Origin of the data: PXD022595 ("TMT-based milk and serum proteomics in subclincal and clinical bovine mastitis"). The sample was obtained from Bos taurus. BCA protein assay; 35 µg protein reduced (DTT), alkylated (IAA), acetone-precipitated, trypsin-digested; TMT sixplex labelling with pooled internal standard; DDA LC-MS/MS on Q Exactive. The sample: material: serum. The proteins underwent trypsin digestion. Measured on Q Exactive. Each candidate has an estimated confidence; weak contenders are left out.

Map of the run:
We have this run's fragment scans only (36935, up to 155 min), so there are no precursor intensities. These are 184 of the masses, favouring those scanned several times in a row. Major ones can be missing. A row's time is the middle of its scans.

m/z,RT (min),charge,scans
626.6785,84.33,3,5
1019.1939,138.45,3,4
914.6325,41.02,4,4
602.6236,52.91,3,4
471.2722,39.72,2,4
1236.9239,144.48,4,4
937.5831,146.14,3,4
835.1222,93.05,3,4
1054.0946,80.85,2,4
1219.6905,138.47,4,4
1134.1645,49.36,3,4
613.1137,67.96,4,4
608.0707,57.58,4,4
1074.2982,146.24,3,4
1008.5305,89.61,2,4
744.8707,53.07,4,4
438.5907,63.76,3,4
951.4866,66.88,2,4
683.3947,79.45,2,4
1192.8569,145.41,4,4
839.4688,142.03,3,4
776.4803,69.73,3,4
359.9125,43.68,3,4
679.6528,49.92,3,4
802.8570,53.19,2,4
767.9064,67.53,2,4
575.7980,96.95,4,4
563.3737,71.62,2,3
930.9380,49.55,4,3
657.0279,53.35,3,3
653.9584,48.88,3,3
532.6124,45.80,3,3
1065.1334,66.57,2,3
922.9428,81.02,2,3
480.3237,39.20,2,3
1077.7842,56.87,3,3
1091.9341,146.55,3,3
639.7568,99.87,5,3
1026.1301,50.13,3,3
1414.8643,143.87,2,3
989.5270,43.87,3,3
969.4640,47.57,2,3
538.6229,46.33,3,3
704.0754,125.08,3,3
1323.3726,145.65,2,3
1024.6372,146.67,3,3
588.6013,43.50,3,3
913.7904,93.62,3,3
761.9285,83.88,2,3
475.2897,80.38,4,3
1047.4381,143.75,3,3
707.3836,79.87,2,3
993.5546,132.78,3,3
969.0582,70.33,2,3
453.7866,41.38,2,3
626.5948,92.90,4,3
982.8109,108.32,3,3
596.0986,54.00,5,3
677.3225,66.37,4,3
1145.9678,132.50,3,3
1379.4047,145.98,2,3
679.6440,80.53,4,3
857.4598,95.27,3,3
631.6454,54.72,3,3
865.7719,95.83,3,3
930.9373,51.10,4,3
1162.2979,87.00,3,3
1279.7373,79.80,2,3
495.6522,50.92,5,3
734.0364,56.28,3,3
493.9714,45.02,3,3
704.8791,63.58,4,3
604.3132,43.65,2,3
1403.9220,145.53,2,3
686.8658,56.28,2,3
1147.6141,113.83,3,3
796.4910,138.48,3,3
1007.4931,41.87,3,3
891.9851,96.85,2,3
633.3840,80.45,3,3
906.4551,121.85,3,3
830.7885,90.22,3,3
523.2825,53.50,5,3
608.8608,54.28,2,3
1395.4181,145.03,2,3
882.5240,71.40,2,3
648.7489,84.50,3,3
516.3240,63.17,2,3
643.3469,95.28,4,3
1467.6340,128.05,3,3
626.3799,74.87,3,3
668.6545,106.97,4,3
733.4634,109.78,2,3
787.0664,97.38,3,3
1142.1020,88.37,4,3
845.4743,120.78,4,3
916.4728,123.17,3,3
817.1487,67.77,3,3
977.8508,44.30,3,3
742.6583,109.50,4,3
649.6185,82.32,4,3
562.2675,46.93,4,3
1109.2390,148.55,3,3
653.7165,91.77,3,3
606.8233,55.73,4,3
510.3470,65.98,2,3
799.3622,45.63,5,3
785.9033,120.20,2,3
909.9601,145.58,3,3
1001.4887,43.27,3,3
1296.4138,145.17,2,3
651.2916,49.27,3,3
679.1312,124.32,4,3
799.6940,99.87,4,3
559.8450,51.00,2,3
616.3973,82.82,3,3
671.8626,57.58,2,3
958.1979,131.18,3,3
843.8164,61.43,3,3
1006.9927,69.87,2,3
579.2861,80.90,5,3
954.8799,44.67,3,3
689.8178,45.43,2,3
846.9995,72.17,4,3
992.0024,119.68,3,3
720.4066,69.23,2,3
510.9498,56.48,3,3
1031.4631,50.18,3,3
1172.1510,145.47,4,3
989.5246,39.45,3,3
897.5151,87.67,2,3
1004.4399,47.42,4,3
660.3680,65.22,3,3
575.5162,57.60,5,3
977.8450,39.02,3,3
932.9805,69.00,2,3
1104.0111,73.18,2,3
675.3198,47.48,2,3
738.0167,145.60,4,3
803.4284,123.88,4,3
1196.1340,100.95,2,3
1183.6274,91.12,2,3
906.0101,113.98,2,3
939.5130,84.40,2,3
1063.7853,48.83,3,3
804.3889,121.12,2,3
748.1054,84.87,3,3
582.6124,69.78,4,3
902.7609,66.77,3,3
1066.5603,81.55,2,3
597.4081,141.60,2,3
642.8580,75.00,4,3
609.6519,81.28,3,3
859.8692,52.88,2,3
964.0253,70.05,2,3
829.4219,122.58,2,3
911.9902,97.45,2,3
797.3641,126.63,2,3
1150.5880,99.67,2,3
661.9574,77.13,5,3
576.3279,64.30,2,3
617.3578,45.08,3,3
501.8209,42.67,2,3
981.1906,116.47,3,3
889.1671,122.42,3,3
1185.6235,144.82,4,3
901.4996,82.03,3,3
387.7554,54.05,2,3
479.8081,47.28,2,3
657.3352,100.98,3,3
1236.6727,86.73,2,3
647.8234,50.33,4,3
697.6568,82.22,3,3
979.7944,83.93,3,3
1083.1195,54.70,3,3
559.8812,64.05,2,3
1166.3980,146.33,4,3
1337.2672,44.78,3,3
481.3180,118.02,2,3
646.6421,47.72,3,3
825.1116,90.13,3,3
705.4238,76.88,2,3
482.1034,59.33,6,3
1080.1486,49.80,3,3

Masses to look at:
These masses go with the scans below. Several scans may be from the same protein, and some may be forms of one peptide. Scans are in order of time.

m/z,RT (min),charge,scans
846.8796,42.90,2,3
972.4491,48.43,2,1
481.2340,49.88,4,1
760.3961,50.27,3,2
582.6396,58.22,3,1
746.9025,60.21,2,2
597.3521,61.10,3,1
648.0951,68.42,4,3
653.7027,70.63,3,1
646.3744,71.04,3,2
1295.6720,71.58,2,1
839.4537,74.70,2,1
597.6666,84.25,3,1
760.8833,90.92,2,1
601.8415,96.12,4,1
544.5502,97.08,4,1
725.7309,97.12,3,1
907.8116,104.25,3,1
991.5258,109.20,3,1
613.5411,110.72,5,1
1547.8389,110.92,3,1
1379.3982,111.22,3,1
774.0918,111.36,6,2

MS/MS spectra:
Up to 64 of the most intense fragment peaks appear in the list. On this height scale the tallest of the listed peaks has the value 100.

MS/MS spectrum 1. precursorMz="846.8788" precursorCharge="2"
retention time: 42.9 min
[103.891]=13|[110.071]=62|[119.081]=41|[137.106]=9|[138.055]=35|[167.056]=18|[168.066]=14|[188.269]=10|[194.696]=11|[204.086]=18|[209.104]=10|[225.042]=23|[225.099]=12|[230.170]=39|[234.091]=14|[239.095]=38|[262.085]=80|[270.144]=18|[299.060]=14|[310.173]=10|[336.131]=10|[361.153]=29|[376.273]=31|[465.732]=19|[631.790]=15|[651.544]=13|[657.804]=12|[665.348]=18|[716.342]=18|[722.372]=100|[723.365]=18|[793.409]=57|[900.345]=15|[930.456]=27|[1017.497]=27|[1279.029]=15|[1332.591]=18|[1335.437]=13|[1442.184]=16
Suggested sequence: TC[+57.0215]VADESHAGC[+57.0215]EK[+229.1629]
Match confidence: 0.99
Protein: Albumin (ALB, P02769)
Peaks accounted for: immonium H 110.07, int(HA) 209.10, int(SH) 225.10, cleaved tag 230.17, a2 234.09, b2 262.09, b3 361.15, y1 376.27, y6(2+) 465.73, y10-18(2+) 657.80, y3 665.35, y11(2+) 716.34, y4 722.37, y5 793.41, b8 900.35, y6 930.46, y7 1017.50, y10 1332.59

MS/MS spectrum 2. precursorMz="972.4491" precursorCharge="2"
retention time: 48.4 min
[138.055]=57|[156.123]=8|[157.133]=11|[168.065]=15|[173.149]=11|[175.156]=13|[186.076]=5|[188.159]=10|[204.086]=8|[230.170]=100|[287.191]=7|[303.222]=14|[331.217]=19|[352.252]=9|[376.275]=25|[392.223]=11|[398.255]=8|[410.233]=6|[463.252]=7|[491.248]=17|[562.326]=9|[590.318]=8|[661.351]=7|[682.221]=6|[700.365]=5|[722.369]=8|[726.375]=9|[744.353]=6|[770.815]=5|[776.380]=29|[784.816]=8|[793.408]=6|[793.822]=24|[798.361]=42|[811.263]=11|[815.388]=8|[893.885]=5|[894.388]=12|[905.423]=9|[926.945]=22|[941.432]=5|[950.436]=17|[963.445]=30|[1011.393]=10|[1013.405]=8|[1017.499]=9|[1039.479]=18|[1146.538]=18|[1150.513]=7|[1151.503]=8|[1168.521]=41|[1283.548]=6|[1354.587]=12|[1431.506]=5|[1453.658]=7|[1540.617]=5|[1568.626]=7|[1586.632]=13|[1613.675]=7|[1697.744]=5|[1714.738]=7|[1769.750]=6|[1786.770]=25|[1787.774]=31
Suggested sequence: [+229.1629]-TC[+57.0215]VADESHAGC[+57.0215]EK[+229.1629] plus a sodium ion in place of a proton (+21.982 Da), site not determined
Match confidence: 0.90
Protein: Albumin (ALB, P02769)
Peaks accounted for: cleaved tag 230.17, a1 303.22, b1 331.22, y1 376.28, a2 463.25, b2 491.25, a3 562.33, b3 590.32, b4 661.35, y4 744.35, b5 776.38, b12(2+) 784.82, y5-17 798.36, y5 815.39, b6 905.42, parent-18(2+) 963.45, y7 1039.48, y8-18 1150.51, y8-17 1151.50, y8 1168.52, y9 1283.55, y10 1354.59, y11 1453.66, b12 1568.63, y12 1613.68

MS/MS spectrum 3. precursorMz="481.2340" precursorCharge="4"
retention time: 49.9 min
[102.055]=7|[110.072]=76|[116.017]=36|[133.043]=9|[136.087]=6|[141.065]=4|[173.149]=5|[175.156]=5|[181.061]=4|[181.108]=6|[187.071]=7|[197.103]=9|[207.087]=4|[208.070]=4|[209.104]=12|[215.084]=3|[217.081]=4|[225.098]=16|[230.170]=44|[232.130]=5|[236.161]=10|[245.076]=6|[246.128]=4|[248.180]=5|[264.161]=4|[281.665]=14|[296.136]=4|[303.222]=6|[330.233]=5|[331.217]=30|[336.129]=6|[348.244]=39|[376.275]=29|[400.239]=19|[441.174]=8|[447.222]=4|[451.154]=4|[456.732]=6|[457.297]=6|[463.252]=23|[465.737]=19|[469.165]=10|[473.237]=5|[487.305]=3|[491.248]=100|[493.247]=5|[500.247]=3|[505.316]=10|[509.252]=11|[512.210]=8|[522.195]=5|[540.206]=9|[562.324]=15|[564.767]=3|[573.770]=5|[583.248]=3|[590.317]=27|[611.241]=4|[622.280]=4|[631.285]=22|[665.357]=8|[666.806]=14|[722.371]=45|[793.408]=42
Compared with scan 1, the neutral mass is about 229.16 Da heavier. Shared peaks include that scan's y1, y4, y5 and y6(2+). Shifted by that mass: that scan's b2 to 491.25, b3 to 590.32.
Suggested sequence: [+229.1629]-TC[+57.0215]VADESHAGC[+57.0215]EK[+229.1629]
Match confidence: 0.99
Protein: Albumin (ALB, P02769)
Peaks accounted for: immonium E 102.06, immonium H 110.07, immonium C(cam) 133.04, int(HA-28) 181.11, int(AD) 187.07, int(SH-28) 197.10, int(SH-18) 207.09, int(HA) 209.10, int(ES) 217.08, int(SH) 225.10, cleaved tag 230.17, int(DE) 245.08, int(SHA) 296.14, a1 303.22, b1 331.22, y1 376.28, y6-18(2+) 456.73, a2 463.25, y6(2+) 465.74, int(DESH) 469.17, b2-18 473.24, y2-18 487.31, b2 491.25, y7-18(2+) 500.25, y2 505.32, y7(2+) 509.25, a3 562.32, y8-18(2+) 564.77, y8(2+) 573.77, b3 590.32, y9-18(2+) 622.28, y9(2+) 631.29, y10(2+) 666.81, y4 722.37, y5 793.41

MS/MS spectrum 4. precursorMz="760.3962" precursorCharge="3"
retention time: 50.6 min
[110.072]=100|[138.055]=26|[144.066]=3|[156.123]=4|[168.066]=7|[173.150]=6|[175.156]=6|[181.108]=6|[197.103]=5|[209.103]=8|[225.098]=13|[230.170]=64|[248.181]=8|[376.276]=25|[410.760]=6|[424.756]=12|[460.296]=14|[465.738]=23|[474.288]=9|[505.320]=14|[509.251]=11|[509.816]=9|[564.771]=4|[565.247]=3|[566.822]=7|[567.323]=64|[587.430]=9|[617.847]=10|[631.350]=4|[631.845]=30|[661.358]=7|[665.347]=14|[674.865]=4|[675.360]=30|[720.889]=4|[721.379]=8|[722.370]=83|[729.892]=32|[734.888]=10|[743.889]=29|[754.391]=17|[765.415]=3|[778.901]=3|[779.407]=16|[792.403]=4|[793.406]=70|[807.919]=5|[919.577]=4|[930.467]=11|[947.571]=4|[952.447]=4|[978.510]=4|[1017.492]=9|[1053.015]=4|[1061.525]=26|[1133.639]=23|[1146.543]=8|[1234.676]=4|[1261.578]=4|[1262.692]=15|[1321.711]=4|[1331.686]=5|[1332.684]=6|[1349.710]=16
Against scan 3, the neutral mass is about 357.26 Da heavier. Shared peaks include that scan's y1, y2, y4, y5, y6(2+) and y7(2+). Shifted by that mass: that scan's b3 to 947.57 (b4 here).
Suggested sequence: [+229.1629]-K[+229.1629]TC[+57.0215]VADESHAGC[+57.0215]EK[+229.1629]
Match confidence: 0.99
Protein: Albumin (ALB, P02769)
Peaks accounted for: immonium H 110.07, int(HA-28) 181.11, int(SH-28) 197.10, int(HA) 209.10, int(SH) 225.10, cleaved tag 230.17, y1 376.28, b3(2+) 424.76, y6(2+) 465.74, b4(2+) 474.29, y2 505.32, y7(2+) 509.25, b5(2+) 509.82, y8-18(2+) 564.77, b6(2+) 567.32, b1 587.43, b7(2+) 631.85, y3 665.35, b8(2+) 675.36, y4 722.37, b9-18(2+) 734.89, b9(2+) 743.89, parent-18(3+) 754.39, b10(2+) 779.41, y5 793.41, b11(2+) 807.92, a4 919.58, y6 930.47, b4 947.57, b13(2+) 952.45, y7 1017.49, b6 1133.64, y8 1146.54, y9 1261.58, b7 1262.69, a8 1321.71, b8-18 1331.69, b8-17 1332.68, b8 1349.71

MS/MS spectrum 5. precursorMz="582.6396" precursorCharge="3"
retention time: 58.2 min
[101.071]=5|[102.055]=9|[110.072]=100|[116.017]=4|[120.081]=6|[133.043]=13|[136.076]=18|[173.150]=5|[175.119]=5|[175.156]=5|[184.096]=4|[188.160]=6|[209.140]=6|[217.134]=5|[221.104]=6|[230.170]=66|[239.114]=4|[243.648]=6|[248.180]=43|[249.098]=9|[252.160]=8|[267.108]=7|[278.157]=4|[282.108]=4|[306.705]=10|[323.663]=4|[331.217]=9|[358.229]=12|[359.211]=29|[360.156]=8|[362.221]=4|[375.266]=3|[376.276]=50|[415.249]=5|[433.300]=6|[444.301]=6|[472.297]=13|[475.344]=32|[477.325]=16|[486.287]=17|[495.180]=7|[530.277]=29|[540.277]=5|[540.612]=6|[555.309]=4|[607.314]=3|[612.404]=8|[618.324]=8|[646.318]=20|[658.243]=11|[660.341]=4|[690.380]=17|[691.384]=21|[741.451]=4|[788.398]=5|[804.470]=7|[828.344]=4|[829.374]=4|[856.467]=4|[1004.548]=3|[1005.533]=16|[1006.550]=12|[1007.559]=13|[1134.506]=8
Suggested sequence: [+229.1629]-QQC[+57.0215]PFDEHVK[+229.1629]
Match confidence: 0.99
Protein: Albumin (ALB, P02769)
Peaks accounted for: immonium Q 101.07, immonium E 102.06, immonium H 110.07, immonium F 120.08, immonium C(cam) 133.04, cleaved tag 230.17, y3(2+) 306.71, b1 358.23, int(PFD) 360.16, y4-18(2+) 362.22, y1 376.28, y2 475.34, b2 486.29, y3 612.40, a3 618.32, b3 646.32, y4 741.45, y5 856.47, b7 1134.51

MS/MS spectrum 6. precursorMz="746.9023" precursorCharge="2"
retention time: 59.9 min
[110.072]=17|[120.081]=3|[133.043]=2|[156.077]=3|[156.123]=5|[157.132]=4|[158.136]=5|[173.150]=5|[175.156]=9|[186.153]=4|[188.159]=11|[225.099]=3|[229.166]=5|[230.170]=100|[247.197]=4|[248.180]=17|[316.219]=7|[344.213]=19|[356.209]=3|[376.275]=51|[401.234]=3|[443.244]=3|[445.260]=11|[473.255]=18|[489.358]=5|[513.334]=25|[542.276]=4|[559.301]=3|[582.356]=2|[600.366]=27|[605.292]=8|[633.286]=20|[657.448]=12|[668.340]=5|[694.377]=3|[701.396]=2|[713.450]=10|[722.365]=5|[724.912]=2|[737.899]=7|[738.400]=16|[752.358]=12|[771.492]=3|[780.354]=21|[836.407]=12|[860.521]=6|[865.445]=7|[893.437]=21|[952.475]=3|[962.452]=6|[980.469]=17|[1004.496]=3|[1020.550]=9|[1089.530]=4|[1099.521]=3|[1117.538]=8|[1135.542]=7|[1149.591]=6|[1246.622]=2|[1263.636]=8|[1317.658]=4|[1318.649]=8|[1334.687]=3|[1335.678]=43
Suggested sequence: [+229.1629]-NEC[+57.0215]FLSHK[+229.1629]
Match confidence: 0.99
Protein: Albumin (ALB, P02769)
Peaks accounted for: immonium H 110.07, immonium F 120.08, immonium C(cam) 133.04, int(SH) 225.10, cleaved tag 230.17, a1 316.22, b1 344.21, y1 376.28, a2 445.26, b2 473.26, y2 513.33, y3-18 582.36, y3 600.37, a3 605.29, b3 633.29, y4 713.45, parent-18(2+) 737.90, a4 752.36, b4 780.35, y5 860.52, a5 865.45, b5 893.44, a6 952.48, b6-18 962.45, b6 980.47, y6 1020.55, a7 1089.53, b7-18 1099.52, b7 1117.54, y7 1149.59

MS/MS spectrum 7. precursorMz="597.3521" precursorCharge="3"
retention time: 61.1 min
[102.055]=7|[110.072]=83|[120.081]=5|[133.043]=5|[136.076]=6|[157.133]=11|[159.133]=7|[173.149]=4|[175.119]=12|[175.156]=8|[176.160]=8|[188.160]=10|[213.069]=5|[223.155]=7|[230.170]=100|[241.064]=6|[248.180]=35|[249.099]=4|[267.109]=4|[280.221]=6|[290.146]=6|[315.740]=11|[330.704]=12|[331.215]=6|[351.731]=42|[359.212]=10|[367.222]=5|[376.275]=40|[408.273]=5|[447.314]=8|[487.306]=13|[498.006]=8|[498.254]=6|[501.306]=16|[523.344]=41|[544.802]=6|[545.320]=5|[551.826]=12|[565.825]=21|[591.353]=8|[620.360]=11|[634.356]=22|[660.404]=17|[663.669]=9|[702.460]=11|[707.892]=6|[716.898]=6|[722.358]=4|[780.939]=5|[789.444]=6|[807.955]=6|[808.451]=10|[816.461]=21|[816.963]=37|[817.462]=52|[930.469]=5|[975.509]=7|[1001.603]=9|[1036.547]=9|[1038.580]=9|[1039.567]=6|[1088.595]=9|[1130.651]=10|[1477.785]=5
Suggested sequence: [+229.1629]-K[+229.1629]DLGEEHFK[+229.1629]
Match confidence: 0.99
Protein: Albumin (ALB, P02769)
Peaks accounted for: immonium E 102.06, immonium H 110.07, immonium F 120.08, cleaved tag 230.17, int(EH-18) 249.10, int(EH) 267.11, y3(2+) 330.70, b2(2+) 351.73, y1 376.28, b3(2+) 408.27, b5(2+) 501.31, y2 523.34, y7(2+) 544.80, b6(2+) 565.83, parent-18(3+) 591.35, b7(2+) 634.36, y3 660.40, b2 702.46, b8(2+) 707.89, y4 789.44, y6 975.51, b5 1001.60, y7 1088.60, b6 1130.65

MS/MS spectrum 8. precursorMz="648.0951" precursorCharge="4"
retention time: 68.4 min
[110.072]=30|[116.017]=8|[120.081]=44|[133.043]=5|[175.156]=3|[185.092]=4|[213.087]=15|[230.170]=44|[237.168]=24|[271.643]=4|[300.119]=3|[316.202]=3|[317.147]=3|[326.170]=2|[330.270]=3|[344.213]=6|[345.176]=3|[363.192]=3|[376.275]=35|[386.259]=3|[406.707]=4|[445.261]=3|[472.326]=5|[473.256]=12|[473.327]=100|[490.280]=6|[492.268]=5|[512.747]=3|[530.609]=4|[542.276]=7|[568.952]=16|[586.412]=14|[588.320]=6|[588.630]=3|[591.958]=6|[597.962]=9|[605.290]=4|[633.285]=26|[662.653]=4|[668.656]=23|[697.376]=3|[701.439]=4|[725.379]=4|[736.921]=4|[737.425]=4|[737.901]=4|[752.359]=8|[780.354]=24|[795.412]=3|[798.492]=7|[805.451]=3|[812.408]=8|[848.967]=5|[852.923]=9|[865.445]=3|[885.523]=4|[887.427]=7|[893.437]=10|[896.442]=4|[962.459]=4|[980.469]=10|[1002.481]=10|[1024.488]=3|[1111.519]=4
Against scan 6, the neutral mass is about 1096.56 Da heavier. Recurring here: that scan's b1, b2, b3, b4, b5, b6 and y1.
Suggested sequence: [+229.1629]-NEC[+57.0215]FLSHK[+229.1629]DDSPDLPK[+229.1629]
Match confidence: 0.99
Protein: Albumin (ALB, P02769)
Peaks accounted for: immonium H 110.07, immonium F 120.08, immonium C(cam) 133.04, int(SP) 185.09, int(PD) 213.09, cleaved tag 230.17, y2(2+) 237.17, int(DSP) 300.12, int(PDL) 326.17, b1 344.21, y1 376.28, a2 445.26, b2 473.26, y2 473.33, b8(3+) 492.27, b9(3+) 530.61, b10(3+) 568.95, y3 586.41, int(K[+229.1629]DD) 588.32, b11(3+) 597.96, a3 605.29, b3 633.29, b13(3+) 668.66, y4 701.44, int(HK[+229.1629]DD) 725.38, y9(2+) 736.92, y9(2+) iso1 737.43, b8(2+) 737.90, a4 752.36, b4 780.35, b9(2+) 795.41, y5 798.49, y10(2+) 805.45, y11(2+) 848.97, b10(2+) 852.92, a5 865.45, y6 885.52, b11-18(2+) 887.43, b5 893.44, b11(2+) 896.44, b6-18 962.46, b6 980.47, b13(2+) 1002.48

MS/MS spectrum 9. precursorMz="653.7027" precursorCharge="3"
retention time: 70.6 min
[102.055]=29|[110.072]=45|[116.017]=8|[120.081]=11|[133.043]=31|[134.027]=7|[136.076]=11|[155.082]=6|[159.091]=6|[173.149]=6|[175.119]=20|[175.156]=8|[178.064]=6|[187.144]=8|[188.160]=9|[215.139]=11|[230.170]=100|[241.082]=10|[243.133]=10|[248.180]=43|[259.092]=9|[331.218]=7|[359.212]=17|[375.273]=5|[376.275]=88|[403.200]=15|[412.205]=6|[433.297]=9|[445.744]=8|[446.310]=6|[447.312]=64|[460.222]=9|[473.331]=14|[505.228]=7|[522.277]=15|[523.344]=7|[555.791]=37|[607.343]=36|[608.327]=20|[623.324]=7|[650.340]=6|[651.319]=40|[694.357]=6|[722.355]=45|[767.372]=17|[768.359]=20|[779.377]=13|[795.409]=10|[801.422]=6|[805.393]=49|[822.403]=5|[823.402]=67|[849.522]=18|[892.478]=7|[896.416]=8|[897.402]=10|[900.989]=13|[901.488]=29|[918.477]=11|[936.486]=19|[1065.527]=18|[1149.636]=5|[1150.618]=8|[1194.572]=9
Suggested sequence: [+229.1629]-FK[+229.1629]DLGEEHFK[+229.1629] with a sodium ion in place of a proton (+21.982 Da); the site is not settled
Match confidence: 0.25
Protein: Albumin (ALB, P02769), if the peptide is right
Peaks accounted for: immonium E 102.06, immonium H 110.07, immonium F 120.08, cleaved tag 230.17, y1 376.28, y2 523.34, y7(2+) 555.79, b3 849.52

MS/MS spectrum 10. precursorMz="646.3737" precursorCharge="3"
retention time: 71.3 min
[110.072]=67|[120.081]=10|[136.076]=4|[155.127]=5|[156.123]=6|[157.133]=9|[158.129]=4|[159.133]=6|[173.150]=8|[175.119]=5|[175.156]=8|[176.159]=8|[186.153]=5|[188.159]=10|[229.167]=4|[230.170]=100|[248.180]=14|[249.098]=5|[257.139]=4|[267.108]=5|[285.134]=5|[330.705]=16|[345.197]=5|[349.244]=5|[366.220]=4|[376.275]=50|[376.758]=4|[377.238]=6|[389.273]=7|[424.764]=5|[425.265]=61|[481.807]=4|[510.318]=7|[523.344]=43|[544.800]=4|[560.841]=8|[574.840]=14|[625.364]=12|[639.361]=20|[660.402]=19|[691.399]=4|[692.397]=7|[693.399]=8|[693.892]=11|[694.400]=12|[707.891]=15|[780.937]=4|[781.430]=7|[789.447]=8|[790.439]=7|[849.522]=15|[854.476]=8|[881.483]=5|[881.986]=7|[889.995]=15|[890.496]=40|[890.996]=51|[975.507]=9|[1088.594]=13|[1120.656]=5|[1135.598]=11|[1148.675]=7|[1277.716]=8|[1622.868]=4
Against scan 7, this peptide measures about 147.06 Da heavier. The peaks in common include scan 7's y1, y2, y3, y3(2+), y4, y6, y7 and y7(2+). Moved by the same mass, divided by the ion's charge: scan 7's b2 to 849.52 (b3 here), b2(2+) to 425.27 (b3(2+) here), b3(2+) to 481.81 (b4(2+) here), b5 to 1148.68 (b6 here), b5(2+) to 574.84 (b6(2+) here).
Suggested sequence: [+229.1629]-FK[+229.1629]DLGEEHFK[+229.1629]
Match confidence: 0.99
Protein: Albumin (ALB, P02769)
Peaks accounted for: immonium H 110.07, immonium F 120.08, cleaved tag 230.17, int(EH-18) 249.10, int(HF-28) 257.14, int(EH) 267.11, int(HF) 285.13, y3(2+) 330.71, a1 349.24, y1 376.28, b1 377.24, b3(2+) 425.27, b4(2+) 481.81, b5(2+) 510.32, y2 523.34, y7(2+) 544.80, b6(2+) 574.84, b7(2+) 639.36, y3 660.40, b8(2+) 707.89, y9(2+) 780.94, b9(2+) 781.43, y4 789.45, b3 849.52, y6 975.51, y7 1088.59, b6 1148.68, b7 1277.72

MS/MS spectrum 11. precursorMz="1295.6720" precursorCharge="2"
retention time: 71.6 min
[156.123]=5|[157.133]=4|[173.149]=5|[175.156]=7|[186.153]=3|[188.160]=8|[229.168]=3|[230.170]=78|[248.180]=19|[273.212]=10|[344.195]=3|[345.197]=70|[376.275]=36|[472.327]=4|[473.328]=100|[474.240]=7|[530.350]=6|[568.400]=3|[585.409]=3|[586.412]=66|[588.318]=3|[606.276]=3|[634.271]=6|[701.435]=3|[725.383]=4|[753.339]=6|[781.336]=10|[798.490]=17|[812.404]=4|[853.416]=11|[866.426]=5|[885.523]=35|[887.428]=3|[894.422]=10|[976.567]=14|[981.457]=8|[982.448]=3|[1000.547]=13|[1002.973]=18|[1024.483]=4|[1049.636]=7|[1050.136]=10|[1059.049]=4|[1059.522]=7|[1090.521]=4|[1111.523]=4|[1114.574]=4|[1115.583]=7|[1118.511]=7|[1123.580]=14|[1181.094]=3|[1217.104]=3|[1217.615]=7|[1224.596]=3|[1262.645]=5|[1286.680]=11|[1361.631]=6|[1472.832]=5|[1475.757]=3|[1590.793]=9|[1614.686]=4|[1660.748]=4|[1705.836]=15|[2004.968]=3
Relative to scan 8, the neutral mass is about 0.98 Da heavier. Shared peaks include scan 8's y1, y2, y3, y4, y5 and y6. Shifted by that mass: scan 8's b1 to 345.20, b2 to 474.24, b3 to 634.27, b4 to 781.34, b5 to 894.42.
Suggested sequence: [+229.1629]-N[+0.9840]EC[+57.0215]FLSHK[+229.1629]DDSPDLPK[+229.1629]
Match confidence: 0.99
Protein: Albumin (ALB, P02769)
Peaks accounted for: cleaved tag 230.17, b1 345.20, y1 376.28, y2 473.33, b2 474.24, y3-18 568.40, y3 586.41, int(K[+229.1629]DD) 588.32, a3 606.28, b3 634.27, y4 701.44, int(HK[+229.1629]DD) 725.38, a4 753.34, b4 781.34, y5 798.49, b10(2+) 853.42, a5 866.43, y6 885.52, b5 894.42, b6 981.46, y7 1000.55, b13(2+) 1002.97, y14(2+) 1059.05, b14(2+) 1059.52, a7 1090.52, y15-18(2+) 1114.57, y8 1115.58, b7 1118.51, y15(2+) 1123.58, parent-18(2+) 1286.68, y9 1472.83, b8 1475.76, b9 1590.79, b10 1705.84

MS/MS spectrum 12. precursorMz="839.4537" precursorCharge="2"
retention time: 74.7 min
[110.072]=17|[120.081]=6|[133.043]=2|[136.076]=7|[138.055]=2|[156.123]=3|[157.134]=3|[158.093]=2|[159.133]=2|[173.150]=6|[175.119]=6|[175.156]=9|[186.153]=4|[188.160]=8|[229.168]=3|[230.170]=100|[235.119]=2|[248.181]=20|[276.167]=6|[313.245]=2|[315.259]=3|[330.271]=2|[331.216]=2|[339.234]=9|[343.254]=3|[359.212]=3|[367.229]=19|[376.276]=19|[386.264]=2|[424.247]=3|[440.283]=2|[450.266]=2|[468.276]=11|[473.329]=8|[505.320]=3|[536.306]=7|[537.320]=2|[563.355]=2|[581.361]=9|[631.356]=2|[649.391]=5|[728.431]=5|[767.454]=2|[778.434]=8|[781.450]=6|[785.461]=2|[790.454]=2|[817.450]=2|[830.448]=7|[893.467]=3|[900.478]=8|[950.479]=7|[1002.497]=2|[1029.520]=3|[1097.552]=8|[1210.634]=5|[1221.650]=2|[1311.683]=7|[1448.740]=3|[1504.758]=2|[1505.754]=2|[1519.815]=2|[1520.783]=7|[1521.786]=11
Suggested sequence: [+229.1629]-HTLFGDELC[+57.0215]K[+229.1629]
Match confidence: 0.99
Protein: Albumin (ALB, P02769)
Peaks accounted for: immonium H 110.07, immonium F 120.08, immonium C(cam) 133.04, cleaved tag 230.17, a1 339.23, b1 367.23, y1 376.28, a2 440.28, b2-18 450.27, b2 468.28, y2 536.31, b3-18 563.36, b3 581.36, y3 649.39, b4 728.43, y4 778.43, parent-18(2+) 830.45, y5 893.47, b6 900.48, y6 950.48, b7 1029.52, y7 1097.55, y8 1210.63, y9 1311.68

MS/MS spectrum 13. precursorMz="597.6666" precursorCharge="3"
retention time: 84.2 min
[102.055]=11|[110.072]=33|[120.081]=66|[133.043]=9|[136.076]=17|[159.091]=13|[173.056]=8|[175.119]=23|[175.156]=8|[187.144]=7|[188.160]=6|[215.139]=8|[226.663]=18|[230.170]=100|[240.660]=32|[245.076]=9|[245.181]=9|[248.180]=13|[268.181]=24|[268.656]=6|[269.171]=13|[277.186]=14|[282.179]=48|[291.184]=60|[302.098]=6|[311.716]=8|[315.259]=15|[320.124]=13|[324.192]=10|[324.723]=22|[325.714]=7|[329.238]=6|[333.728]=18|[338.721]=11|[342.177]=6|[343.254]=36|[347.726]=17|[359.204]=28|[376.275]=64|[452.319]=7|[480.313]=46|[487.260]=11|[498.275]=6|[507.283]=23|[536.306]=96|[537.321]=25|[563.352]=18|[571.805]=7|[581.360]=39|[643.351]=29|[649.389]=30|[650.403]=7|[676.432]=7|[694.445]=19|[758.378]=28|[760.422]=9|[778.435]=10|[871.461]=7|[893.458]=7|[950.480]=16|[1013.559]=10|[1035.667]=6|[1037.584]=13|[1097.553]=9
Relative to scan 12, the neutral mass is about 113.09 Da heavier. The peaks in common include scan 12's y1, y2, y3, y4, y5, y6 and y7. Shifted by that mass: scan 12's b1 to 480.31 (b2 here), b2 to 581.36 (b3 here), b3 to 694.45 (b4 here), b6 to 1013.56 (b7 here).
Suggested sequence: [+229.1629]-LHTLFGDELC[+57.0215]K[+229.1629]
Match confidence: 0.99
Protein: Albumin (ALB, P02769)
Peaks accounted for: immonium E 102.06, immonium H 110.07, immonium F 120.08, immonium C(cam) 133.04, int(GD) 173.06, int(TL-28) 187.14, int(TL) 215.14, cleaved tag 230.17, b2(2+) 240.66, int(DE) 245.08, y2(2+) 268.66, b3-18(2+) 282.18, b3(2+) 291.18, int(GDE) 302.10, a1 315.26, int(FGD) 320.12, b4-18(2+) 338.72, b1 343.25, b4(2+) 347.73, y1 376.28, a2 452.32, b2 480.31, b7-18(2+) 498.28, b7(2+) 507.28, y2 536.31, b3-18 563.35, b8(2+) 571.81, b3 581.36, y3 649.39, b4-18 676.43, b4 694.45, y4-18 760.42, y4 778.44, y5 893.46, y6 950.48, b7 1013.56, y7 1097.55

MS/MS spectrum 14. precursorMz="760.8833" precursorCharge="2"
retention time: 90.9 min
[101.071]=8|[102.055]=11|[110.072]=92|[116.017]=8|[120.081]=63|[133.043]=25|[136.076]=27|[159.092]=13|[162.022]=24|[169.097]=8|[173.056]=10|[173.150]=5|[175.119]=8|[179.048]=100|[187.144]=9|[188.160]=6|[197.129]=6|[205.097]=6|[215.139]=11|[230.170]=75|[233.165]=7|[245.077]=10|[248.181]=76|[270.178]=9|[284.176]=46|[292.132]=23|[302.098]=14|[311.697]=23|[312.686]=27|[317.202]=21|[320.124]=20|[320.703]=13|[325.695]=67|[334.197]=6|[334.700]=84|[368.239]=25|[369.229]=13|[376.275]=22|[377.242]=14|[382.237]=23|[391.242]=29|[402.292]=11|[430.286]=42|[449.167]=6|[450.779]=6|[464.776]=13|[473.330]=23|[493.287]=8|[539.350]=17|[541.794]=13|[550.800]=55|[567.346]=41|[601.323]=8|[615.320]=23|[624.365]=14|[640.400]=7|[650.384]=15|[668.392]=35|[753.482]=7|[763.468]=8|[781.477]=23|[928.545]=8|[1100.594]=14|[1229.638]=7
Suggested sequence: [+229.1629]-SLHTLFGDELC[+57.0215]
Match confidence: 0.99
Protein: Albumin (ALB, P02769)
Peaks accounted for: immonium E 102.06, immonium H 110.07, immonium F 120.08, immonium C(cam) 133.04, int(GD) 173.06, y1 179.05, int(TL-28) 187.14, int(TL-18) 197.13, int(FG) 205.10, int(TL) 215.14, cleaved tag 230.17, int(DE) 245.08, y2 292.13, int(GDE) 302.10, b1 317.20, int(FGD) 320.12, b5-18(2+) 382.24, b5(2+) 391.24, a2 402.29, b2 430.29, int(FGDE) 449.17, b6(2+) 464.78, b7(2+) 493.29, a3 539.35, b8-18(2+) 541.79, b8(2+) 550.80, b3 567.35, b9(2+) 615.32, a4 640.40, b4-18 650.38, b4 668.39, a5 753.48, b5-18 763.47, b5 781.48, b6 928.55, b8 1100.59, b9 1229.64

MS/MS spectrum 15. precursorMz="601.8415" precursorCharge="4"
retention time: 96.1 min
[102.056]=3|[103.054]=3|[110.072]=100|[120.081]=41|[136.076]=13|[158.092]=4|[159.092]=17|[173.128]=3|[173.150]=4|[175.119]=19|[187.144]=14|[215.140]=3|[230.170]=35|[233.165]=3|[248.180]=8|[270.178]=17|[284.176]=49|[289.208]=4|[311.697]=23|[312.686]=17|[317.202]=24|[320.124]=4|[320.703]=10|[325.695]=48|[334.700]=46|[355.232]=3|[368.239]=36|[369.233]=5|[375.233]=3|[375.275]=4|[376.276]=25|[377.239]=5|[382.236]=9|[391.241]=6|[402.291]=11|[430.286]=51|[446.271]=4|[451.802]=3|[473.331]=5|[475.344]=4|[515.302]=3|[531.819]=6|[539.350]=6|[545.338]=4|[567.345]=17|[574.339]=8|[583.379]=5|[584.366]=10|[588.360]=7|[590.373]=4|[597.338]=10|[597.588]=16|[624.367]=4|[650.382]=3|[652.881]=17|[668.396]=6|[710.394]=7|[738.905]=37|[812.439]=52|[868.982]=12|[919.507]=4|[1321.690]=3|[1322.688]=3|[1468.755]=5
Against scan 14, this peptide measures about 883.58 Da heavier. The peaks in common include that scan's b1, b2, b3, b4 and b5(2+).
Suggested sequence: [+229.1629]-SLHTLFGDELC[+57.0215]K[+229.1629]VASLR
Match confidence: 0.99
Protein: Albumin (ALB, P02769)
Peaks accounted for: immonium E 102.06, immonium H 110.07, immonium F 120.08, y1-17 158.09, y1 175.12, int(TL-28) 187.14, int(TL) 215.14, cleaved tag 230.17, b3(2+) 284.18, a1 289.21, b1 317.20, int(FGD) 320.12, b4-18(2+) 325.70, b4(2+) 334.70, y3 375.23, b5-18(2+) 382.24, b5(2+) 391.24, a2 402.29, b2 430.29, y4 446.27, y6(2+) 451.80, y7(2+) 531.82, a3 539.35, y5 545.34, b3 567.35, y8(2+) 588.36, parent-18(4+) 597.34, parent-17(4+) 597.59, b4-18 650.38, y9(2+) 652.88, b4 668.40, y10(2+) 710.39, y11(2+) 738.91, y12(2+) 812.44, y13(2+) 868.98, y14(2+) 919.51

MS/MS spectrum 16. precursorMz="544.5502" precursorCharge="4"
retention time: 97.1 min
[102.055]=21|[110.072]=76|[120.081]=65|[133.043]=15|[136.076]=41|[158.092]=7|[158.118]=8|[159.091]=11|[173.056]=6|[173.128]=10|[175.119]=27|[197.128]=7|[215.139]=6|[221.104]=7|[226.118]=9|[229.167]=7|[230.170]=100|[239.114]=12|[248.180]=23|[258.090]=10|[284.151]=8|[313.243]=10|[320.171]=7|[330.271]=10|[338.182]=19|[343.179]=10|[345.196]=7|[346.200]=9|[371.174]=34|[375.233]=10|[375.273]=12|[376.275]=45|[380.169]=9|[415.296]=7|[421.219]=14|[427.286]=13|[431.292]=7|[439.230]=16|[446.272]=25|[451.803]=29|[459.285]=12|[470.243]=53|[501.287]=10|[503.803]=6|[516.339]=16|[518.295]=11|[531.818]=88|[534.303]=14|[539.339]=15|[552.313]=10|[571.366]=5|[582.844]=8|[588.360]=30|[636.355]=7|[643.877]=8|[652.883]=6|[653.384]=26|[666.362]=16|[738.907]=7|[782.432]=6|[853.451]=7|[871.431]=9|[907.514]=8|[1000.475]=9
Against scan 15, the neutral mass is about 229.17 Da lighter. The peaks in common include scan 15's y1, y3, y4, y6(2+), y7(2+), y8(2+), y9(2+) and y11(2+). Moved by the same mass: that scan's b3 to 338.18, b4 to 439.23.
Suggested sequence: SLHTLFGDELC[+57.0215]K[+229.1629]VASLR
Match confidence: 0.99
Protein: Albumin (ALB, P02769)
Peaks accounted for: immonium E 102.06, immonium H 110.07, immonium F 120.08, immonium C(cam) 133.04, y1-17 158.09, int(GD) 173.06, a2 173.13, y1 175.12, int(TL-18) 197.13, int(TL) 215.14, int(HT-18) 221.10, cleaved tag 230.17, int(HT) 239.11, b3-18 320.17, b3 338.18, y3 375.23, b4-18 421.22, b4 439.23, y4 446.27, y6(2+) 451.80, int(C[+57.0215]K[+229.1629]) 518.30, y7(2+) 531.82, b5-18 534.30, b5 552.31, y8(2+) 588.36, y9-18(2+) 643.88, y9(2+) 652.88, y11(2+) 738.91, b8 871.43, b9 1000.48

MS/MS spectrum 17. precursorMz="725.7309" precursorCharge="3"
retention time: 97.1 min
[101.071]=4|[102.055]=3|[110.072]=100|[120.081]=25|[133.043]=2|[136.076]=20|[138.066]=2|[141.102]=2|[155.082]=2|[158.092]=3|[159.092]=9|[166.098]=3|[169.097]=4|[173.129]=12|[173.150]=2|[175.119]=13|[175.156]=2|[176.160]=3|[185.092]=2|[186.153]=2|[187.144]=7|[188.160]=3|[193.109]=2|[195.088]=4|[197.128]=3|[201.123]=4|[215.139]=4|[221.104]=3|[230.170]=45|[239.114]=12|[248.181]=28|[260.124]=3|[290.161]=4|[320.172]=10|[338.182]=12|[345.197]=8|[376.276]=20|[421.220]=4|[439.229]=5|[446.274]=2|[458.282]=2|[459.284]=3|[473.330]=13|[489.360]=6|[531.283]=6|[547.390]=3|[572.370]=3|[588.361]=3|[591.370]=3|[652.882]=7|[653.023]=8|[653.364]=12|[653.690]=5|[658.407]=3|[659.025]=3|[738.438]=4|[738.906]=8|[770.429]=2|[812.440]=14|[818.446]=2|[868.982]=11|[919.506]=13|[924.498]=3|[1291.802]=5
The same neutral mass as scan 16, in a different charge state and at about the same time. The peaks in common include scan 16's b3, b4, y1, y4, y8(2+), y9(2+) and y11(2+).
Suggested sequence: SLHTLFGDELC[+57.0215]K[+229.1629]VASLR
Match confidence: 0.99
Protein: Albumin (ALB, P02769)
Peaks accounted for: immonium E 102.06, immonium H 110.07, immonium F 120.08, immonium C(cam) 133.04, y1-17 158.09, a2 173.13, y1 175.12, int(TL-28) 187.14, int(TL-18) 197.13, b2 201.12, int(TL) 215.14, int(HT-18) 221.10, cleaved tag 230.17, int(HT) 239.11, b3-18 320.17, b3 338.18, b4-18 421.22, b4 439.23, y4 446.27, y8(2+) 588.36, y9(2+) 652.88, y15(3+) 659.03, y11(2+) 738.91, y12(2+) 812.44, y13(2+) 868.98, y14(2+) 919.51

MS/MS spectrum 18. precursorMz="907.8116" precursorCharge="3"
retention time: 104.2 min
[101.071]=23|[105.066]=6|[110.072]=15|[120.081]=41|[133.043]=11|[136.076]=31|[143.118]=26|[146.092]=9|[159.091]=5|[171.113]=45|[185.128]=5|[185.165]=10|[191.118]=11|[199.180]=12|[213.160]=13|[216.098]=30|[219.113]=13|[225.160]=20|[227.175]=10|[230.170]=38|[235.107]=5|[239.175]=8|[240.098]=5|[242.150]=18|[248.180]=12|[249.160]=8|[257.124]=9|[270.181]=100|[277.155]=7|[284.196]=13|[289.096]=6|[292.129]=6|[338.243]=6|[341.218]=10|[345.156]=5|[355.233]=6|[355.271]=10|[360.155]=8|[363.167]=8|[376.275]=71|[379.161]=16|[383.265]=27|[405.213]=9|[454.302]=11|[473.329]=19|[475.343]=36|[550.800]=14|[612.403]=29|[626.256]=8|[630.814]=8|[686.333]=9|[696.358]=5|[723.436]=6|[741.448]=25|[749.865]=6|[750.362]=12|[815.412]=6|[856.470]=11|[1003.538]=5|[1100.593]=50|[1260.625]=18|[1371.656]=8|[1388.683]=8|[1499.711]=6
Against scan 5, this peptide measures about 975.52 Da heavier. Recurring here: scan 5's y1, y2, y3, y4 and y5.
Suggested sequence: GLVLIAFSQYLQQC[+57.0215]PFDEHVK[+229.1629]
Match confidence: 0.99
Protein: Albumin (ALB, P02769)
Peaks accounted for: immonium Q 101.07, immonium H 110.07, immonium F 120.08, immonium C(cam) 133.04, immonium Y 136.08, a2 143.12, b2 171.11, int(IA) 185.13, int(LV-28) 185.17, int(AF-28) 191.12, int(LI-28) 199.18, int(LV) 213.16, int(SQ) 216.10, int(AF) 219.11, int(LI) 227.18, cleaved tag 230.17, int(FS) 235.11, int(LQ) 242.15, int(YL-28) 249.16, int(QQ) 257.12, b3 270.18, int(YL) 277.16, int(QC[+57.0215]) 289.10, int(QY) 292.13, int(FSQ-18) 345.16, a4 355.27, int(PFD) 360.16, int(FSQ) 363.17, y1 376.28, int(SQY) 379.16, b4 383.27, int(QYL) 405.21, y2 475.34, y7(2+) 550.80, y3 612.40, int(PFDEH) 626.26, y8(2+) 630.81, y9-17(2+) 686.33, y4-18 723.44, y4 741.45, y10-18(2+) 749.87, y10-17(2+) 750.36, y11(2+) 815.41, y5 856.47, y6 1003.54, y7 1100.59, y8 1260.63, y9-17 1371.66, y9 1388.68, y10-17 1499.71

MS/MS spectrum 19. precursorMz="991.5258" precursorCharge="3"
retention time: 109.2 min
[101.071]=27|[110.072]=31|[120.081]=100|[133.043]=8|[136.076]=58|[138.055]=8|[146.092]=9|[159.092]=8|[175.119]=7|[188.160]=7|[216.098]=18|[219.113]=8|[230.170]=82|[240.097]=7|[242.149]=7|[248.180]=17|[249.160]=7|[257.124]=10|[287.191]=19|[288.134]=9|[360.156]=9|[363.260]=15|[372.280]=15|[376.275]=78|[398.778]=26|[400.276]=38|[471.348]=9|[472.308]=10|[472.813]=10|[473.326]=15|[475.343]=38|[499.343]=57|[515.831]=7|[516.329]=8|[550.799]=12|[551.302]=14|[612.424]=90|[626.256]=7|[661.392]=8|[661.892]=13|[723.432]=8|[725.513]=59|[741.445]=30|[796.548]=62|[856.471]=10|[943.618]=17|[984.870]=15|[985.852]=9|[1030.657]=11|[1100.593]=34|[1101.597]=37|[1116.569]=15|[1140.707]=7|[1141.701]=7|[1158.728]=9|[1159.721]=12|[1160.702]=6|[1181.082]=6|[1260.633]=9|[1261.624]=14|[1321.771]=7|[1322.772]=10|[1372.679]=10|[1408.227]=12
Suggested sequence: no reliable match

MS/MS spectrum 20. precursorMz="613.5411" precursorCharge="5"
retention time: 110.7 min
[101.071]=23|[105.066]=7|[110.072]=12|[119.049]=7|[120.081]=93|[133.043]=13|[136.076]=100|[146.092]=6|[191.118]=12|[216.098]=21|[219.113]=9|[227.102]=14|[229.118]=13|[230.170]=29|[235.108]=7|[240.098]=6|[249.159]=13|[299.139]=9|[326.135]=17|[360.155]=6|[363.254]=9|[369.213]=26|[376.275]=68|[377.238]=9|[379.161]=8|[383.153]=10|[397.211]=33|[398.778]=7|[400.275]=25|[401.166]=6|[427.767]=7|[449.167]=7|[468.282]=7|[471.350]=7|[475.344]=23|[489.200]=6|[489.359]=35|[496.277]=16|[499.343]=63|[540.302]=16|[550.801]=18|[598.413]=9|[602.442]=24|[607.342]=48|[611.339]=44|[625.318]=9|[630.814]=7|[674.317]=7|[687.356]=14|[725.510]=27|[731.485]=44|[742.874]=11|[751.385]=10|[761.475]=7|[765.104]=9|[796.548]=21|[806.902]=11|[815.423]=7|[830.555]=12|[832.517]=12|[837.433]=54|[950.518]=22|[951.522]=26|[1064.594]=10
Suggested sequence: [+229.1629]-GLVLIAFSQYLQQC[+57.0215]PFDEHVK[+229.1629]L
Match confidence: 0.90
Protein: Albumin (ALB, P02769)
Peaks accounted for: immonium Q 101.07, immonium H 110.07, immonium F 120.08, immonium C(cam) 133.04, immonium Y 136.08, cleaved tag 230.17, int(PFD) 360.16, int(SQY) 379.16, b2 400.28, y5(2+) 427.77, a3 471.35, int(PFDE) 489.20, y2 489.36, b3 499.34, y8(2+) 607.34, y9(2+) 687.36, b5 725.51, y10-17(2+) 742.87, y10(2+) 751.39, b6 796.55, y11-17(2+) 806.90

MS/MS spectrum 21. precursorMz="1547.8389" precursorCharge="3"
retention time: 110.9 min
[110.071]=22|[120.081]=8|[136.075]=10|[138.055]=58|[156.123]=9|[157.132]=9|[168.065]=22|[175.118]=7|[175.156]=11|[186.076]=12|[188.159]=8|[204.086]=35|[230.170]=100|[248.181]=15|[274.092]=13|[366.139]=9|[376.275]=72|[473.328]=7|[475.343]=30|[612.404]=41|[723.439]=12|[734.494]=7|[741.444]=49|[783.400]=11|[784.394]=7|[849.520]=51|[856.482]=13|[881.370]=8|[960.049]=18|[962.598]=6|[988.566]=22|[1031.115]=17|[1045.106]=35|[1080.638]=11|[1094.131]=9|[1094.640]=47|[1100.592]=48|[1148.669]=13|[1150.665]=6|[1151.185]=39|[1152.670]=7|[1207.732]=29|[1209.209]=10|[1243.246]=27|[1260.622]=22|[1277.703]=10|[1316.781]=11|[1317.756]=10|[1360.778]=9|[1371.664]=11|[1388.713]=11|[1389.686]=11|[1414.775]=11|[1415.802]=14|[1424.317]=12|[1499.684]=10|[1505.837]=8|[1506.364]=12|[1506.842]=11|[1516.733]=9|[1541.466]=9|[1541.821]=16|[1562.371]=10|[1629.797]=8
Suggested sequence: [+229.1629]-FK[+229.1629]DLGEEHFK[+229.1629]GLVLIAFSQYLQQC[+57.0215]PFDEHVK[+229.1629] picked at isotope +2
Match confidence: 0.80
Lower-ranked matches: [+229.1629]-FK[+229.1629]DLGEEHFK[+229.1629]GLVLIAFSQYLQQ[+0.9840]C[+57.0215]PFDEHVK[+229.1629] picked at isotope +1 (0.10)
The extra dalton could be deamidation or an isotope peak.
Protein: Albumin (ALB, P02769)
Peaks accounted for (best match): immonium H 110.07, immonium F 120.08, immonium Y 136.08, cleaved tag 230.17, y1 376.28, y2 475.34, y3 612.40, y4-18 723.44, b2 734.49, y4 741.44, b3 849.52, y5 856.48, b10(2+) 960.05, b4 962.60, b11(2+) 988.57, b12(2+) 1045.11, b13(2+) 1094.64, y7 1100.59, b6 1148.67, b14(2+) 1151.19, b15(2+) 1207.73, b16(2+) 1243.25, y8 1260.62, b7 1277.70, b17(2+) 1316.78, y9-17 1371.66, b8 1414.78, b19-17(2+) 1415.80, b19(2+) 1424.32, b20(2+) 1505.84, y10 1516.73, b21(2+) 1562.37, y11 1629.80

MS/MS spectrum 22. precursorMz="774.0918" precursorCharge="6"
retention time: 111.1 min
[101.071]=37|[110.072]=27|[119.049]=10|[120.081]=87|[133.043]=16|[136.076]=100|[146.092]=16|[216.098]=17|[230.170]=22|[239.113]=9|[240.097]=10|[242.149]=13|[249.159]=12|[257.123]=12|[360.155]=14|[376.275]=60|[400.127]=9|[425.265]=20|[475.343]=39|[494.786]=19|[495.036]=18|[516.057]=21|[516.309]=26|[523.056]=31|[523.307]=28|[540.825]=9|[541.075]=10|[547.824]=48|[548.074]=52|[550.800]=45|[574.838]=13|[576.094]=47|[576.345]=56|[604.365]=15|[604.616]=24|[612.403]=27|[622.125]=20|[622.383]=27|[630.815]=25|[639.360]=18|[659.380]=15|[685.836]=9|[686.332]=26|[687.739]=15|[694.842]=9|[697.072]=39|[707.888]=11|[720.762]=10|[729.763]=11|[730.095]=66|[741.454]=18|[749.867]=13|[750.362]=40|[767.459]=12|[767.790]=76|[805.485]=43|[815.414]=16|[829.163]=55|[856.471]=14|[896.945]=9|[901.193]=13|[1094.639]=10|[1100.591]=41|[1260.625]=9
Relative to scan 18, the neutral mass is about 1918.09 Da heavier. Shared peaks include that scan's y2, y3, y5, y7, y7(2+), y8, y8(2+) and y11(2+).
Suggested sequence: [+229.1629]-FK[+229.1629]DLGEEHFK[+229.1629]GLVLIAFSQYLQQC[+57.0215]PFDEHVK[+229.1629]
Match confidence: 0.99
Protein: Albumin (ALB, P02769)
Peaks accounted for: immonium Q 101.07, immonium H 110.07, immonium F 120.08, immonium C(cam) 133.04, immonium Y 136.08, int(SQ) 216.10, cleaved tag 230.17, int(LQ) 242.15, int(QQ) 257.12, int(PFD) 360.16, y1 376.28, b3(2+) 425.27, y2 475.34, y7(2+) 550.80, b6(2+) 574.84, y3 612.40, y8(2+) 630.82, b7(2+) 639.36, b11(3+) 659.38, y9-18(2+) 685.84, y9-17(2+) 686.33, y9(2+) 694.84, b12(3+) 697.07, b8(2+) 707.89, b13(3+) 730.10, y10-18(2+) 749.87, y10-17(2+) 750.36, b14(3+) 767.79, b15(3+) 805.49, y11(2+) 815.41, b16(3+) 829.16, y5 856.47, y12(2+) 896.95, b13(2+) 1094.64, y7 1100.59, y8 1260.63

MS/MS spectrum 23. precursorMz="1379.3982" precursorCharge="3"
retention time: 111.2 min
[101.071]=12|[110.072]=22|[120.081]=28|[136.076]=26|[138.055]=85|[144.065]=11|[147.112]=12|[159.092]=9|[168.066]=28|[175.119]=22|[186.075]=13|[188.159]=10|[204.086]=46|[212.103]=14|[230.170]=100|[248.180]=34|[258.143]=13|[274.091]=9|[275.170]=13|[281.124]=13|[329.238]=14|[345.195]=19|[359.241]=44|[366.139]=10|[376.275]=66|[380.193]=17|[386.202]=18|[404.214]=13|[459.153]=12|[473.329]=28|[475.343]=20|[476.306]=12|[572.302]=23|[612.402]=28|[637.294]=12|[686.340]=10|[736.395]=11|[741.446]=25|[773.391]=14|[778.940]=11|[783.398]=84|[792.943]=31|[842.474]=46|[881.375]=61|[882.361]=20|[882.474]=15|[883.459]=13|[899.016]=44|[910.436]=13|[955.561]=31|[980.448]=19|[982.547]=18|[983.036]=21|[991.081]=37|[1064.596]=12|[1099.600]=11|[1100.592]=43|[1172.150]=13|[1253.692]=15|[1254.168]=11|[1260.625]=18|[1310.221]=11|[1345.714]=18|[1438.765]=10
Suggested sequence: [+229.1629]-DLGEEHFK[+229.1629]GLVLIAFSQYLQQ[+0.9840]C[+57.0215]PFDEHVK[+229.1629]
Match confidence: 0.35
Lower-ranked matches: [+229.1629]-DLGEEHFK[+229.1629]GLVLIAFSQYLQQC[+57.0215]PFDEHVK[+229.1629] picked at isotope +1 (0.30); [+229.1629]-DLGEEHFK[+229.1629]GLVLIAFSQYLQ[+0.9840]QC[+57.0215]PFDEHVK[+229.1629] (0.25)
The extra dalton could be deamidation or an isotope peak.
Protein: Albumin (ALB, P02769)
Peaks accounted for (best match): immonium Q 101.07, immonium H 110.07, immonium F 120.08, immonium Y 136.08, cleaved tag 230.17, b1 345.20, y1 376.28, y2 475.34, y3 612.40, y9-18(2+) 686.34, b9(2+) 736.40, y4 741.45, b5 773.39, b10(2+) 792.94, b11(2+) 842.47, b12(2+) 899.02, b6 910.44, b13(2+) 955.56, b14-17(2+) 982.55, b14(2+) 991.08, b15(2+) 1064.60, b16-17(2+) 1099.60, y7 1100.59, b17(2+) 1172.15, b18(2+) 1253.69, y8 1260.63, b19(2+) 1310.22, b21(2+) 1438.77

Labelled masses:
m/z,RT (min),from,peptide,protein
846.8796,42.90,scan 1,TC[+57.0215]VADESHAGC[+57.0215]EK[+229.1629],ALB
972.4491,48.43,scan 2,"[+229.1629]-TC[+57.0215]VADESHAGC[+57.0215]EK[+229.1629] plus a sodium ion in place of a proton (+21.982 Da), site not determined",ALB
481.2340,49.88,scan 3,[+229.1629]-TC[+57.0215]VADESHAGC[+57.0215]EK[+229.1629],ALB
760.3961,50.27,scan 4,[+229.1629]-K[+229.1629]TC[+57.0215]VADESHAGC[+57.0215]EK[+229.1629],ALB
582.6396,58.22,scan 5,[+229.1629]-QQC[+57.0215]PFDEHVK[+229.1629],ALB
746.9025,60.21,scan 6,[+229.1629]-NEC[+57.0215]FLSHK[+229.1629],ALB
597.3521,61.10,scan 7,[+229.1629]-K[+229.1629]DLGEEHFK[+229.1629],ALB
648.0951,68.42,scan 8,[+229.1629]-NEC[+57.0215]FLSHK[+229.1629]DDSPDLPK[+229.1629],ALB
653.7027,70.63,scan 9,[+229.1629]-FK[+229.1629]DLGEEHFK[+229.1629] + a sodium ion in place of a proton (+21.982 Da) (site open) (only a guess),"ALB, if the peptide is right"
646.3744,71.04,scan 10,[+229.1629]-FK[+229.1629]DLGEEHFK[+229.1629],ALB
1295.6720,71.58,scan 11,[+229.1629]-N[+0.9840]EC[+57.0215]FLSHK[+229.1629]DDSPDLPK[+229.1629],ALB
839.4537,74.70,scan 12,[+229.1629]-HTLFGDELC[+57.0215]K[+229.1629],ALB
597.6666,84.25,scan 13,[+229.1629]-LHTLFGDELC[+57.0215]K[+229.1629],ALB
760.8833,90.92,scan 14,[+229.1629]-SLHTLFGDELC[+57.0215],ALB
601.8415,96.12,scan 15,[+229.1629]-SLHTLFGDELC[+57.0215]K[+229.1629]VASLR,ALB
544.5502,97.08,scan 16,SLHTLFGDELC[+57.0215]K[+229.1629]VASLR,ALB
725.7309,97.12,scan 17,SLHTLFGDELC[+57.0215]K[+229.1629]VASLR,ALB
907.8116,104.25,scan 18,GLVLIAFSQYLQQC[+57.0215]PFDEHVK[+229.1629],ALB
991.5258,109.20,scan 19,unknown,-
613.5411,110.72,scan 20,[+229.1629]-GLVLIAFSQYLQQC[+57.0215]PFDEHVK[+229.1629]L,ALB
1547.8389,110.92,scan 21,[+229.1629]-FK[+229.1629]DLGEEHFK[+229.1629]GLVLIAFSQYLQQC[+57.0215]PFDEHVK[+229.1629] picked at isotope +2 (uncertain),ALB
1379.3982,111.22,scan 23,[+229.1629]-DLGEEHFK[+229.1629]GLVLIAFSQYLQQ[+0.9840]C[+57.0215]PFDEHVK[+229.1629] (uncertain),ALB
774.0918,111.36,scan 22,[+229.1629]-FK[+229.1629]DLGEEHFK[+229.1629]GLVLIAFSQYLQQC[+57.0215]PFDEHVK[+229.1629],ALB

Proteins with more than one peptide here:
- Scans 1, 2, 3, 4, 5, 6, 7, 8, 10, 11, 12, 13, 14, 15, 16, 17, 18, 20, 21, 22 and 23: 15 peptides of Albumin (ALB, P02769). These scans cover residues 35-66, 75-105 and 123-138 of its 607 residues. Scan 9 may belong here too.